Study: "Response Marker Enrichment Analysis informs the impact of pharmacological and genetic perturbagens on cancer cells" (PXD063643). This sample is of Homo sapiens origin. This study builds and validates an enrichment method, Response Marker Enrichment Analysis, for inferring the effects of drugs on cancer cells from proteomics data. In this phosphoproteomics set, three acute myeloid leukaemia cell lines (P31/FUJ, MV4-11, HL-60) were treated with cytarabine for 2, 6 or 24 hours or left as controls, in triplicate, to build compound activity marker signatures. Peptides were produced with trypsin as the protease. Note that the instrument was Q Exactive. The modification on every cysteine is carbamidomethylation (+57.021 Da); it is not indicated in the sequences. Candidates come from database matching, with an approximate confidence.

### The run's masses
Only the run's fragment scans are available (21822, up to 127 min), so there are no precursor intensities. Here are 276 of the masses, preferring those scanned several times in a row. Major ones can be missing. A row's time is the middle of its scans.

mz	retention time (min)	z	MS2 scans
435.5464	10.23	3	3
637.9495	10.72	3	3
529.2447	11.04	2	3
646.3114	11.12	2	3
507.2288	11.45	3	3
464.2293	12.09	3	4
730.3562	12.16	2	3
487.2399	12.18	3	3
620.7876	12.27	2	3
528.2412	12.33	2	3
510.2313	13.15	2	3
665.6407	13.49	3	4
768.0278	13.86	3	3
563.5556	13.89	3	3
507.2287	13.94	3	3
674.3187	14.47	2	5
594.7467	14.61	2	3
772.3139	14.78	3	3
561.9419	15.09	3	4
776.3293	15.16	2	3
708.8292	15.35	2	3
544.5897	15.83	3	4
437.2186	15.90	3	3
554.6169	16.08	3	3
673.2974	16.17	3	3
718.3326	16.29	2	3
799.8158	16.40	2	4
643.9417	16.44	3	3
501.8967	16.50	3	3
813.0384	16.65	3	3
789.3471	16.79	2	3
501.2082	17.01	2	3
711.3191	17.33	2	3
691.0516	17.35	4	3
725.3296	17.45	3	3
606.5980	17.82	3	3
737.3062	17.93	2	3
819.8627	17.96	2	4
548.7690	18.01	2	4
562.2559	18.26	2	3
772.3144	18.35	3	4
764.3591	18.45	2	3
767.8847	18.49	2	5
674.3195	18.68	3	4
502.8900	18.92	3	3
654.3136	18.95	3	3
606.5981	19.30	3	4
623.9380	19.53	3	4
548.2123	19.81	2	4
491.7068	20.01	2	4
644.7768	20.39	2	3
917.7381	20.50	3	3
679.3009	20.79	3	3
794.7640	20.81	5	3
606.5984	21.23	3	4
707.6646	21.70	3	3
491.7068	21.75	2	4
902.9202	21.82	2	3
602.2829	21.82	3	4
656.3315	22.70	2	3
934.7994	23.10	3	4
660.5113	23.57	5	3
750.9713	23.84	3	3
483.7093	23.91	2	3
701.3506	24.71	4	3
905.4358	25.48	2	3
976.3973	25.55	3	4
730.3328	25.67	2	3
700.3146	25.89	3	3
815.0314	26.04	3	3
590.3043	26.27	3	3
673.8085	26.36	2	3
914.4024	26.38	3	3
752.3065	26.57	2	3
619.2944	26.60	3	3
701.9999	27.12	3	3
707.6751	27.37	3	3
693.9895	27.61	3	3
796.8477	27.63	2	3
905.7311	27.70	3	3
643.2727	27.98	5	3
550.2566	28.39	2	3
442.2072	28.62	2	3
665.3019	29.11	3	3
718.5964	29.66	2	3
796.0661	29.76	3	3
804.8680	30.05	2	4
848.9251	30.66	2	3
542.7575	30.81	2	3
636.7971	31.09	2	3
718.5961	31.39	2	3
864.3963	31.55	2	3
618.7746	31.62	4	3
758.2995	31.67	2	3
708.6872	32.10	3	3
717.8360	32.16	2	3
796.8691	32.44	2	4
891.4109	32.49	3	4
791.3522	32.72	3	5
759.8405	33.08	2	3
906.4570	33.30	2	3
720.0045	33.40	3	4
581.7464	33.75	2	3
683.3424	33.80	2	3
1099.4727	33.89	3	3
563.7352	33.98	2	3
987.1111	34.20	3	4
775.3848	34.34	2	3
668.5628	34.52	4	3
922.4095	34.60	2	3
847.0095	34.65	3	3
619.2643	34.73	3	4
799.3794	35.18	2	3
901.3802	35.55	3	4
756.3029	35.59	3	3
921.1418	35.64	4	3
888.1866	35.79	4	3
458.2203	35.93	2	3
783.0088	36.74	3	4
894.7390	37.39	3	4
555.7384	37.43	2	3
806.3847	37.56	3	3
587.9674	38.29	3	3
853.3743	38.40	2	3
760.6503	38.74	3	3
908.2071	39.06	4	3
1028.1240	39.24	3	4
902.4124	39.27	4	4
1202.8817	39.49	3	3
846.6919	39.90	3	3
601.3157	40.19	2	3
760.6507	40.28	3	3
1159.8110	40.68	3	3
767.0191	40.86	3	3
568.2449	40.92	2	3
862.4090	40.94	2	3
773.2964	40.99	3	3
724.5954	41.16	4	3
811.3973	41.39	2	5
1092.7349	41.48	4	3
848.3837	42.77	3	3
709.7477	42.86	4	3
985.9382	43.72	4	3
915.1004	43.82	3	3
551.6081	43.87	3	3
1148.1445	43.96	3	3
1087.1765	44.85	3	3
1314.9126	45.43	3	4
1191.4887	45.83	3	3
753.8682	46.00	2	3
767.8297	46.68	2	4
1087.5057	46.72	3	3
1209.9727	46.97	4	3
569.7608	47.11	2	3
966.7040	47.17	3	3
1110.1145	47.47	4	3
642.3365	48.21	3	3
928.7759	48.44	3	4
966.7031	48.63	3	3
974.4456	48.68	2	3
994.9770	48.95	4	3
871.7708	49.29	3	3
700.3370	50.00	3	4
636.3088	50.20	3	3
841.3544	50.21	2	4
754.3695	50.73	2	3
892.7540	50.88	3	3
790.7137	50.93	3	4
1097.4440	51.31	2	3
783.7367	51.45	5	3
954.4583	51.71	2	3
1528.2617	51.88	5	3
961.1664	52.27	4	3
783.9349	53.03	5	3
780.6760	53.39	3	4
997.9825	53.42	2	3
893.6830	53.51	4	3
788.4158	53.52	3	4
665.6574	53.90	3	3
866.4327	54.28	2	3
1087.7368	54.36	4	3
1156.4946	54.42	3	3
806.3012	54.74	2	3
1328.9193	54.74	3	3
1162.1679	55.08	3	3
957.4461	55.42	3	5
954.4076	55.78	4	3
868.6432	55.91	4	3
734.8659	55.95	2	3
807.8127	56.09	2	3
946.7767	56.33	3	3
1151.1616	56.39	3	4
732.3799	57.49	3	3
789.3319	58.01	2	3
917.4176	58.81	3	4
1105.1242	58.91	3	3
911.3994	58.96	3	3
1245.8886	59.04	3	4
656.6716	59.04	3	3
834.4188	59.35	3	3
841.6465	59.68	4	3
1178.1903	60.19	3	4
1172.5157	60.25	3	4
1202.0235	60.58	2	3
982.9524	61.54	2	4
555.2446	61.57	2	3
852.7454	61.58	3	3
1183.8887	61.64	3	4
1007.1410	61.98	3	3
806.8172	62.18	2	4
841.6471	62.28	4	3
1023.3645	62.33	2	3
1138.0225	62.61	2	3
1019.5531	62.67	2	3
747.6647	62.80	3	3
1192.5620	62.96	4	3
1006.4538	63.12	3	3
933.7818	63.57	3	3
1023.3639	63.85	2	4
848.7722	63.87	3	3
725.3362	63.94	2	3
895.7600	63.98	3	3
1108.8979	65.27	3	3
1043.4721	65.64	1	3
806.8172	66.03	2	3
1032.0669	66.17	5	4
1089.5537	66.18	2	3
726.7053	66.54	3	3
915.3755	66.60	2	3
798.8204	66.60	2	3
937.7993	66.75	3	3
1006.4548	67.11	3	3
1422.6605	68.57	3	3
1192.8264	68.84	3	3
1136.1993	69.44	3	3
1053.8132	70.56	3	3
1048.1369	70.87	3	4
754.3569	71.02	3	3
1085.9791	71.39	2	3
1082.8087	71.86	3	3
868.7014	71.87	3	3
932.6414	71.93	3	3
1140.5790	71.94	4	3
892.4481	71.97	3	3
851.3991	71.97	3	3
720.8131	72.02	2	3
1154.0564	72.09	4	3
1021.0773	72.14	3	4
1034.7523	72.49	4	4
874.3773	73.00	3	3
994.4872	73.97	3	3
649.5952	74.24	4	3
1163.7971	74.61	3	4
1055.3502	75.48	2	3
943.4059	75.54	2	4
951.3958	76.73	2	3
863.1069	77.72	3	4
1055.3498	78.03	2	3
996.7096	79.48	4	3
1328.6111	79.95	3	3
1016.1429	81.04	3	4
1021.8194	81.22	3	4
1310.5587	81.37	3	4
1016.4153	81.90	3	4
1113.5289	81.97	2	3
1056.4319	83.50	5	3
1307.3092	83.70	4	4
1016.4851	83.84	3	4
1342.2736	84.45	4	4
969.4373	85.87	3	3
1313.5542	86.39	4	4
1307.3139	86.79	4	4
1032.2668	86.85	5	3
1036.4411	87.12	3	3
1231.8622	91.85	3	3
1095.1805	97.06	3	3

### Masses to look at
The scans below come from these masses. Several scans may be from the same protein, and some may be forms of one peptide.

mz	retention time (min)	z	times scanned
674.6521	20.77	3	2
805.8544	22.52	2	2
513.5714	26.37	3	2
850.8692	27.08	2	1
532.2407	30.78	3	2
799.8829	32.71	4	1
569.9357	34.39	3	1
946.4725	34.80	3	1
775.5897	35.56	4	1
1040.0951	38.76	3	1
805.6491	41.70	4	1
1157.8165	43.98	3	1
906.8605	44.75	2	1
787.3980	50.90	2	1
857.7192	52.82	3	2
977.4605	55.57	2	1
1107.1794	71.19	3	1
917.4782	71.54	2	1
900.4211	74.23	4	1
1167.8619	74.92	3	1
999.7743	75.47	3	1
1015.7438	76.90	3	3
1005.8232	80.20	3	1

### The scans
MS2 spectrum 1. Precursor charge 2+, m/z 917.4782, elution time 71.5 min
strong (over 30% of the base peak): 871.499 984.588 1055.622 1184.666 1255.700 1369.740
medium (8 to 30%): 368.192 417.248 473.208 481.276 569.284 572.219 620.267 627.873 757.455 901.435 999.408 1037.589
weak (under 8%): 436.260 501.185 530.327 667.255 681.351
Best match: LAS(+79.97)LNAEALNNLLLER
Est. probability: 99%
Other contenders: none close
Fragment matches:
417.248 y3
481.276 b5-98
530.327 y4
681.351 b7-98
757.455 y6
871.499 y7
984.588 y8
1055.622 y9
1184.666 y10
1255.700 y11
1369.740 y12

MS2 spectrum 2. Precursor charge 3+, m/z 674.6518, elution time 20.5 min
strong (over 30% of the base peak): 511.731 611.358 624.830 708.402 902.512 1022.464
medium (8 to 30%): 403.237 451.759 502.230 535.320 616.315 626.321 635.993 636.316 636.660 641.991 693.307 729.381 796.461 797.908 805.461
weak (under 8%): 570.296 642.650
Best match: SELHQDRSS(+79.97)PPPPLPER
Est. probability: 75%
Other contenders: SELHQDRS(+79.97)SPPPPLPER (15%)
Fragment matches (best match):
403.237 y7^2
451.759 y8^2
511.731 b9-98^2
611.358 y5
641.991 parent-98^3
708.402 y6
729.381 y13-98^2
797.908 y14-98^2
805.461 y7
902.512 y8
1022.464 b9-98

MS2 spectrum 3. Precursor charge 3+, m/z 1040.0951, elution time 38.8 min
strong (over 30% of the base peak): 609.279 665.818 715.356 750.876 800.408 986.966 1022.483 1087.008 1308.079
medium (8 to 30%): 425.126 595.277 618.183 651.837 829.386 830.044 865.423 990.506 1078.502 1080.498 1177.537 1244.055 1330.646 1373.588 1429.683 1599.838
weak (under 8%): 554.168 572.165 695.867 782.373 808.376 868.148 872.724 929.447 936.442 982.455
Best match: CGSGPVHISGQHLVAVEEDAES(+79.97)EDEEEE
Est. probability: 90%
Other contenders: none close
Fragment matches:
609.279 b12^2
665.818 b13^2
715.356 b14^2
750.876 b15^2
800.408 b16^2
808.376 b8
929.447 b18^2
986.966 b19^2
1022.483 b20^2
1078.502 b21-17^2
1080.498 b11
1087.008 b21^2
1308.079 b25-98^2
1330.646 b13
1429.683 b14
1599.838 b16

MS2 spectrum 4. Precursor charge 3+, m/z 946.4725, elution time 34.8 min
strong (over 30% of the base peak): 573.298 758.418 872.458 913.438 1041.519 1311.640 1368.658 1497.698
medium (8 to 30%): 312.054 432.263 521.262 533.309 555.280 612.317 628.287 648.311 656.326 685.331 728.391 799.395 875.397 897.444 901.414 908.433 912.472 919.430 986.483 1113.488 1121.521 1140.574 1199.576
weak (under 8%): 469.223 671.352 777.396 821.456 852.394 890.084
Best match: GSNSKVPEIEVTVEGPNNNNPQTSAVR
Est. probability: 99%
Other contenders: none close
Fragment matches:
432.263 y4
521.262 b10^2
533.309 y5
555.280 b6-18
573.298 b6
612.317 b12-18^2
656.326 y12^2
758.418 y7
799.395 b8
872.458 y8
912.472 b9
986.483 y9
1041.519 b10
1140.574 b11
1311.640 y12
1368.658 y13
1497.698 y14

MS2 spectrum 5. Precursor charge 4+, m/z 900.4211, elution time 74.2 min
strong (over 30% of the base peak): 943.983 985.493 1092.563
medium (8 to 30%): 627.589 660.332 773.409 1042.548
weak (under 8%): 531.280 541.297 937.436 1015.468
Best match: YFDDEFTAQSITIT(+79.97)PPDRYDSLGLLELDQR
Est. probability: 55%
Other contenders: none close
Fragment matches:
531.280 y4
660.332 y5
773.409 y6
943.983 y16^2
985.493 y17-98^2
1092.563 y19-98^2

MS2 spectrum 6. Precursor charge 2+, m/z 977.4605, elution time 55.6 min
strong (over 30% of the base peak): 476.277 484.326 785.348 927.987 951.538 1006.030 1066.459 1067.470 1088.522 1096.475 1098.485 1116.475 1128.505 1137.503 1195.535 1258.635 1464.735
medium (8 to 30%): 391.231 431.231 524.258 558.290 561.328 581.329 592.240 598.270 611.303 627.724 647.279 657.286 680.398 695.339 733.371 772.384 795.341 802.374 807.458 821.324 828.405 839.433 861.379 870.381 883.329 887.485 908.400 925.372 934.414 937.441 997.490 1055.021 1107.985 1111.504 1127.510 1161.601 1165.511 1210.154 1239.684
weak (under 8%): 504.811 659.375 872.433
Best match: not identified

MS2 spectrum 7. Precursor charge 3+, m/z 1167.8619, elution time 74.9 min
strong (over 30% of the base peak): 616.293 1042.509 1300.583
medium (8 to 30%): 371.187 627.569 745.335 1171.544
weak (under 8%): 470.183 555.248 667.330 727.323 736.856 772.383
Best match: ETINNLDTS(+79.97)SSDFTILQEIEEPSLEPENEK
Est. probability: 10%
Other contenders: ETINNLDTSS(+79.97)SDFTILQEIEEPSLEPENEK (10%); ETINNLDTSSS(+79.97)DFTILQEIEEPSLEPENEK (10%); ETINNLDTSSSDFT(+79.97)ILQEIEEPSLEPENEK (10%)
Fragment matches (best match):
555.248 b5-17
616.293 y5
727.323 y6-18
745.335 y6
1042.509 y9
1171.544 y10
1300.583 y11

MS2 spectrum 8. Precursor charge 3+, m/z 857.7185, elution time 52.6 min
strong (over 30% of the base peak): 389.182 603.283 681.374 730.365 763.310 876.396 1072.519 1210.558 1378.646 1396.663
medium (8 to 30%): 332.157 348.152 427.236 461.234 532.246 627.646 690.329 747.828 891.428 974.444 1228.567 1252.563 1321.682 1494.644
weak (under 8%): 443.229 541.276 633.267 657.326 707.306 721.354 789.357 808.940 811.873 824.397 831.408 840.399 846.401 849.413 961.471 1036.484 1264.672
Best match: VM(+15.99)TIPYQPMPASS(+79.97)PVICAGGQDR
Est. probability: 80%
Other contenders: VM(+15.99)TIPYQPMPAS(+79.97)SPVICAGGQDR (10%)
Fragment matches (best match):
389.182 internal-PYQ
443.229 b4-18
461.234 b4
532.246 y5
541.276 internal-PVICA
603.283 y6
721.354 b6
747.828 y14^2
763.310 y7
831.408 b7-18
849.413 b7
876.396 y8
1072.519 y10
1228.567 b11-17
1396.663 y14-98
1494.644 y14

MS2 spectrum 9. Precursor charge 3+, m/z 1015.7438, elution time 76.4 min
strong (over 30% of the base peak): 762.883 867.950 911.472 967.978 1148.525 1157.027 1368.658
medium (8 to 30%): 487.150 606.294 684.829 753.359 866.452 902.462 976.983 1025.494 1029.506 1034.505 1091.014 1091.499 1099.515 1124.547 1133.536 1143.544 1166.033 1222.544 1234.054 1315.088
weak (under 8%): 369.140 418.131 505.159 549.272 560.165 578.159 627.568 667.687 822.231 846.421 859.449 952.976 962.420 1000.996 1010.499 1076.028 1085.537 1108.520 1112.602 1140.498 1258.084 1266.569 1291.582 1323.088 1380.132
Best match: (+42.01)-MEDSM(+15.99)DMDMS(+79.97)PLRPQNYLFGCELK
Est. probability: 99%
Other contenders: none close
Fragment matches:
418.131 b3
487.150 b4-18
505.159 b4
549.272 y4
606.294 y5
684.829 y11^2
753.359 y6
762.883 y12^2
859.449 y14-17^2
866.452 y7
867.950 y14^2
902.462 y15-98^2
967.978 y16-98^2
1025.494 y17-98^2
1029.506 y8
1091.014 y18-98^2
1143.544 y9
1148.525 y19-98^2
1323.088 y22-98^2
1368.658 y11

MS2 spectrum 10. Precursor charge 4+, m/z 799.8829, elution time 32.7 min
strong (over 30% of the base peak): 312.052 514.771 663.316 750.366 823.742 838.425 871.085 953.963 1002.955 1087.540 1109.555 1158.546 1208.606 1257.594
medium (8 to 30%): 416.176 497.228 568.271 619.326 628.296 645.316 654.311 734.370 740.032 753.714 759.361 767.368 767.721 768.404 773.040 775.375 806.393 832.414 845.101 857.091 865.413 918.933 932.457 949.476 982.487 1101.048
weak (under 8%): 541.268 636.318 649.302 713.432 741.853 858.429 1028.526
Best match: GTQEVAPPTPLTPTSHTANTS(+79.97)PRPVSGMER
Est. probability: 50%
Other contenders: GTQEVAPPTPLTPTS(+79.97)HTANTSPRPVSGMER (15%); GTQEVAPPTPLTPTSHT(+79.97)ANTSPRPVSGMER (10%); GTQEVAPPTPLTPT(+79.97)SHTANTSPRPVSGMER (5%)
Fragment matches (best match):
416.176 b4
497.228 b5-18
514.771 y9^2
568.271 b6-18
775.375 y7
806.393 y22^3
858.429 b17^2
871.085 y24^3
953.963 y18-98^2
1002.955 y18^2
1028.526 y9
1109.555 y21-98^2
1158.546 y21^2
1208.606 y23-98^2
1257.594 y23^2

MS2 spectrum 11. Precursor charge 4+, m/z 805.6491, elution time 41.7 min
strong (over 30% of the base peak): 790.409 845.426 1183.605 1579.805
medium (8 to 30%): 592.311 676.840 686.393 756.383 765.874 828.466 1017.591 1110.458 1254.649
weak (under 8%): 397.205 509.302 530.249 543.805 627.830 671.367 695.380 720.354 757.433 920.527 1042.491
Best match: no peptide assigned

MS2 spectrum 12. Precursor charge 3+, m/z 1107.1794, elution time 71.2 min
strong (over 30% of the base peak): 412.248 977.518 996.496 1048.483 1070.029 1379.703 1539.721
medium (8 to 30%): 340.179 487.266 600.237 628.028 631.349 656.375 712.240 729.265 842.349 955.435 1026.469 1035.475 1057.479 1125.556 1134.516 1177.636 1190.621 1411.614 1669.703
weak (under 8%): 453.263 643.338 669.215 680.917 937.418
Best match: AS(+79.97)TDNEELLQFPLELCSDSLPSHPFPPAK
Est. probability: 55%
Other contenders: AST(+79.97)DNEELLQFPLELCSDSLPSHPFPPAK (35%)
Fragment matches (best match):
656.375 y6
729.265 b7-98
842.349 b8-98
955.435 b9-98
977.518 y9
996.496 y18^2
1070.029 y19^2
1125.556 y20-17^2
1177.636 y11
1379.703 y13
1539.721 y14

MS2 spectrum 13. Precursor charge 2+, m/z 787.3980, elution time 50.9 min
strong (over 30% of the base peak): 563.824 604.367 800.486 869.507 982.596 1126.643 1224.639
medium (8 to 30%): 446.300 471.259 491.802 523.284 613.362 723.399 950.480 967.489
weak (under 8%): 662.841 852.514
Best match: YSVGSLS(+79.97)PVSASVLK
Est. probability: 99%
Other contenders: none close
Fragment matches:
446.300 y4
491.802 y10-98^2
563.824 y12-98^2
604.367 y6
613.362 y13-98^2
800.486 y8
869.507 y9-98
967.489 y9
982.596 y10-98
1126.643 y12-98
1224.639 y12

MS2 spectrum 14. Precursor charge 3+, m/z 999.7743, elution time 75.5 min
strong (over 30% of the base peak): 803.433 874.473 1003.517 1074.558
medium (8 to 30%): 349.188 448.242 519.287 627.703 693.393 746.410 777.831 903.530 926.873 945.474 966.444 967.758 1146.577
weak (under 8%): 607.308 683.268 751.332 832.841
Best match: LDS(+79.97)PPPS(+79.97)PITEASEAAEAAEAGNLAVSSR
Est. probability: 45%
Other contenders: LDSPPPS(+79.97)PITEAS(+79.97)EAAEAAEAGNLAVSSR (20%); LDSPPPS(+79.97)PIT(+79.97)EASEAAEAAEAGNLAVSSR (10%); LDS(+79.97)PPPSPITEAS(+79.97)EAAEAAEAGNLAVSSR (10%)
Fragment matches (best match):
349.188 y3
519.287 y5
746.410 y7
803.433 y8
874.473 y9
966.444 b9-98
1003.517 y10
1074.558 y11

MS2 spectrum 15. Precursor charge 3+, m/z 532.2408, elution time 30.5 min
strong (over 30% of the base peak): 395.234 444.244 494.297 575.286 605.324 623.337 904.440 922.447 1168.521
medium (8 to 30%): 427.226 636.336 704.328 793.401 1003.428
Best match: KTVDMES(+79.97)TEVFTK
Est. probability: 95%
Other contenders: none close
Fragment matches:
395.234 y3
444.244 b4
494.297 y4
575.286 b5
605.324 y5-18
623.337 y5
704.328 b6
793.401 y7-98
922.447 y8-98
1003.428 b9-98
1168.521 y10-98

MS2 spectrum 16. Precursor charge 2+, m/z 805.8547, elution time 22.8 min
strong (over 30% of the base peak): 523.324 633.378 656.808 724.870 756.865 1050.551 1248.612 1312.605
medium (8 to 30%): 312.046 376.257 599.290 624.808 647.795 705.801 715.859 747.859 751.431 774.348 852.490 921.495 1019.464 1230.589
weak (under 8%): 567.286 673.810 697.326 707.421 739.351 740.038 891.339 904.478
Best match: TVDM(+15.99)ES(+79.97)TEVFTKK
Est. probability: 80%
Other contenders: TVDM(+15.99)EST(+79.97)EVFTKK (15%)
Fragment matches (best match):
376.257 y3
523.324 y4
599.290 y10-98^2
656.808 y11-98^2
705.801 y11^2
751.431 y6
756.865 parent-98^2
852.490 y7
891.339 b8-98
921.495 y8-98
1019.464 y8
1050.551 y9-98
1312.605 y11-98

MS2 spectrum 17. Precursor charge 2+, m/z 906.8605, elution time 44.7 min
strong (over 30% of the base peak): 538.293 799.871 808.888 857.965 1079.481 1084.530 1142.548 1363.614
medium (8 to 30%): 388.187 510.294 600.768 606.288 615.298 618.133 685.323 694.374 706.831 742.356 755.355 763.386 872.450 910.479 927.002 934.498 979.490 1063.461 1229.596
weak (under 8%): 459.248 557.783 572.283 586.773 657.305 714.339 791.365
Best match: RPHFPQFS(+79.97)YSAS(+79.97)GTA
Est. probability: 40%
Other contenders: RPHFPQFS(+79.97)YSASGT(+79.97)A (35%); RPHFPQFSYS(+79.97)AS(+79.97)GTA (5%)
Fragment matches (best match):
388.187 y5-98
510.294 a4
538.293 b4
615.298 b10-98^2
763.386 b6
910.479 b7
979.490 b8-98
1142.548 b9-98
1229.596 b10-98

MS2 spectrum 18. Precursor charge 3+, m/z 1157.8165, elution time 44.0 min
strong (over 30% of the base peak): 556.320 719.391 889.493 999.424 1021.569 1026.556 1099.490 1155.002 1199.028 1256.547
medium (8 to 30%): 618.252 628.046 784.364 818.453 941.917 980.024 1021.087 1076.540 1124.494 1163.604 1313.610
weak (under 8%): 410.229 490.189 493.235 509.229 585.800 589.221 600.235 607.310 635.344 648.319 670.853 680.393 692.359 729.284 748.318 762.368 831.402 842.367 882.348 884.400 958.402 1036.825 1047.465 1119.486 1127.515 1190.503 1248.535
Best match: unassigned

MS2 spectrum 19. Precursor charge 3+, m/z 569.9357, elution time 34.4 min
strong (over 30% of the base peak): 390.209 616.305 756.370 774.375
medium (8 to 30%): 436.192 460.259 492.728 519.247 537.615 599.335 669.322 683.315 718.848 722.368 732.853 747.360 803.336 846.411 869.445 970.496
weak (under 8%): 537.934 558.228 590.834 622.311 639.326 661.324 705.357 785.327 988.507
Best match: ASSPS(+79.97)PLTIGTPESQR
Est. probability: 45%
Other contenders: ASS(+79.97)PSPLTIGTPESQR (25%); AS(+79.97)SPSPLTIGTPESQR (5%)
Fragment matches (best match):
390.209 y3
519.247 y4
616.305 y5
622.311 b7-98
683.315 y12^2
756.370 y7-18
774.375 y7
803.336 b8-18
869.445 y8-18
970.496 y9-18
988.507 y9

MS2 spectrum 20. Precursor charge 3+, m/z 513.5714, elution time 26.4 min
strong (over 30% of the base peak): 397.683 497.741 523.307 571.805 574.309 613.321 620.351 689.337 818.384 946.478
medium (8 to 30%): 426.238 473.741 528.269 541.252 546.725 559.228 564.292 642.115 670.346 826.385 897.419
Best match: TNT(+79.97)PVKEDWNVR
Est. probability: 99%
Other contenders: none close
Fragment matches:
473.741 y7^2
571.805 y9^2
574.309 y4
613.321 y10-98^2
670.346 y11-98^2
689.337 y5
818.384 y6
946.478 y7

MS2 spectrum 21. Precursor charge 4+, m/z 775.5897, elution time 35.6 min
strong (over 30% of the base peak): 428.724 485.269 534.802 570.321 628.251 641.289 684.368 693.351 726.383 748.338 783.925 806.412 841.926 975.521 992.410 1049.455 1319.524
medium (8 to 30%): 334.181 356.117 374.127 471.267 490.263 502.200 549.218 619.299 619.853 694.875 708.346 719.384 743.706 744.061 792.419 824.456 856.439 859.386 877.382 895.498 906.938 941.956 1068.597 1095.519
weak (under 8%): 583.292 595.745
Best match: PVHISGQHLVAVEEDAES(+79.97)EDEEEEDVK
Est. probability: 99%
Other contenders: none close
Fragment matches:
334.181 b3
428.724 b8^2
485.269 b9^2
534.802 b10^2
570.321 b11^2
595.745 y10-98^2
619.299 y5
619.853 b12^2
684.368 b13^2
719.384 b7
748.338 y6
806.412 b15^2
841.926 b16^2
856.439 b8
877.382 y7
992.410 y8
1068.597 b10
1319.524 y11-98

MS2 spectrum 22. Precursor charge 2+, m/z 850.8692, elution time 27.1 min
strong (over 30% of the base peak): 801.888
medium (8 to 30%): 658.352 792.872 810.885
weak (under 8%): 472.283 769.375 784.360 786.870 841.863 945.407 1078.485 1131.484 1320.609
Best match: RGS(+79.97)LEMSSDGEPLSR
Est. probability: 85%
Other contenders: none close
Fragment matches:
472.283 y4
658.352 y6
801.888 parent-98^2
841.863 parent-18^2
945.407 b9-98
1078.485 y10
1131.484 b11-98
1320.609 y12

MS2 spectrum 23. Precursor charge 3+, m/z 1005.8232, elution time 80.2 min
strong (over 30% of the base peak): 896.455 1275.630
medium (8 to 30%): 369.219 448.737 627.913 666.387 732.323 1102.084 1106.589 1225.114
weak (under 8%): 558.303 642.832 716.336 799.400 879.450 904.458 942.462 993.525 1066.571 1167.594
Best match: (+42.01)-AAAITDMADLEELSRLS(+79.97)PLPPGSPGSAAR
Est. probability: 50%
Other contenders: (+42.01)-AAAITDMADLEELS(+79.97)RLSPLPPGSPGSAAR (5%)
Fragment matches (best match):
369.219 b4
448.737 y10^2
558.303 y6
716.336 b7
799.400 y9
879.450 y10-17
896.455 y10
1106.589 y12

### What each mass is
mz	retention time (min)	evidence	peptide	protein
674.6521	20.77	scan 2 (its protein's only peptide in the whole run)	SELHQDRSS(+79.97)PPPPLPER (site uncertain)	PTPN22 (rests on one peptide)
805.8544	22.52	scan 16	TVDM(+15.99)ES(+79.97)TEVFTKK (site uncertain)	CSN1S2 of Bos taurus, a contaminant
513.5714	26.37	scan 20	TNT(+79.97)PVKEDWNVR	GTF2I
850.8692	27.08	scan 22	RGS(+79.97)LEMSSDGEPLSR	AEBP2
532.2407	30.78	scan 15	KTVDMES(+79.97)TEVFTK	CSN1S2 of Bos taurus, a contaminant
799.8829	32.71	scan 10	GTQEVAPPTPLTPTSHTANTS(+79.97)PRPVSGMER (site uncertain)	CSNK1D
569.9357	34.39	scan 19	ASSPS(+79.97)PLTIGTPESQR (only a guess)	DCP1A, if the peptide is right
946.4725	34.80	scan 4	GSNSKVPEIEVTVEGPNNNNPQTSAVR	GTF2I
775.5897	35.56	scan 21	PVHISGQHLVAVEEDAES(+79.97)EDEEEEDVK	NPM1
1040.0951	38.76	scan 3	CGSGPVHISGQHLVAVEEDAES(+79.97)EDEEEE	NPM1
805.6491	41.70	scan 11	not assigned	-
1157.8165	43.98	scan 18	not assigned	-
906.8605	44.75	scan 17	RPHFPQFS(+79.97)YSAS(+79.97)GTA (only a guess)	AKT1, if the peptide is right
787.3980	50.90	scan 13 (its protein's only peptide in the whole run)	YSVGSLS(+79.97)PVSASVLK	DBF4 (rests on one peptide)
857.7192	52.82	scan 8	VM(+15.99)TIPYQPMPASS(+79.97)PVICAGGQDR (site uncertain)	PCBP1
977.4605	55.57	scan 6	not assigned	-
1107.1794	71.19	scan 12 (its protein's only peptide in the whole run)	AS(+79.97)TDNEELLQFPLELCSDSLPSHPFPPAK (site uncertain)	C2CD5 (rests on one peptide)
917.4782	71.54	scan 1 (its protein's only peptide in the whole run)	LAS(+79.97)LNAEALNNLLLER	BAHD1 (rests on one peptide)
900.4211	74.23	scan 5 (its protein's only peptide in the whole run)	YFDDEFTAQSITIT(+79.97)PPDRYDSLGLLELDQR (uncertain)	AKT2, if the peptide is right (rests on one peptide)
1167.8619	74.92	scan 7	ETINNLDTS(+79.97)SSDFTILQEIEEPSLEPENEK (only a guess)	SAFB, if the peptide is right
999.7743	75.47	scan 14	LDS(+79.97)PPPS(+79.97)PITEASEAAEAAEAGNLAVSSR (only a guess)	TNKS1BP1, if the peptide is right
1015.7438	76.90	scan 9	(+42.01)-MEDSM(+15.99)DMDMS(+79.97)PLRPQNYLFGCELK	NPM1
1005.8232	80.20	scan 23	(+42.01)-AAAITDMADLEELSRLS(+79.97)PLPPGSPGSAAR (uncertain)	AEBP2, if the peptide is right

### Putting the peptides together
- Scans 3, 9 and 21: 3 peptides of Nucleophosmin (NPM1, P06748). These scans cover residues 1-24 and 104-134 of its 294 residues.
- Scans 4 and 20: 2 peptides of General transcription factor II-I (GTF2I, P78347). These scans cover residues 556-567 and 676-702 of its 998 residues.
- Scans 15 and 16: 2 peptides of Alpha-S2-casein (CSN1S2, P02663, Bos taurus), a common contaminant. These scans cover residues 152-165 of its 222 residues.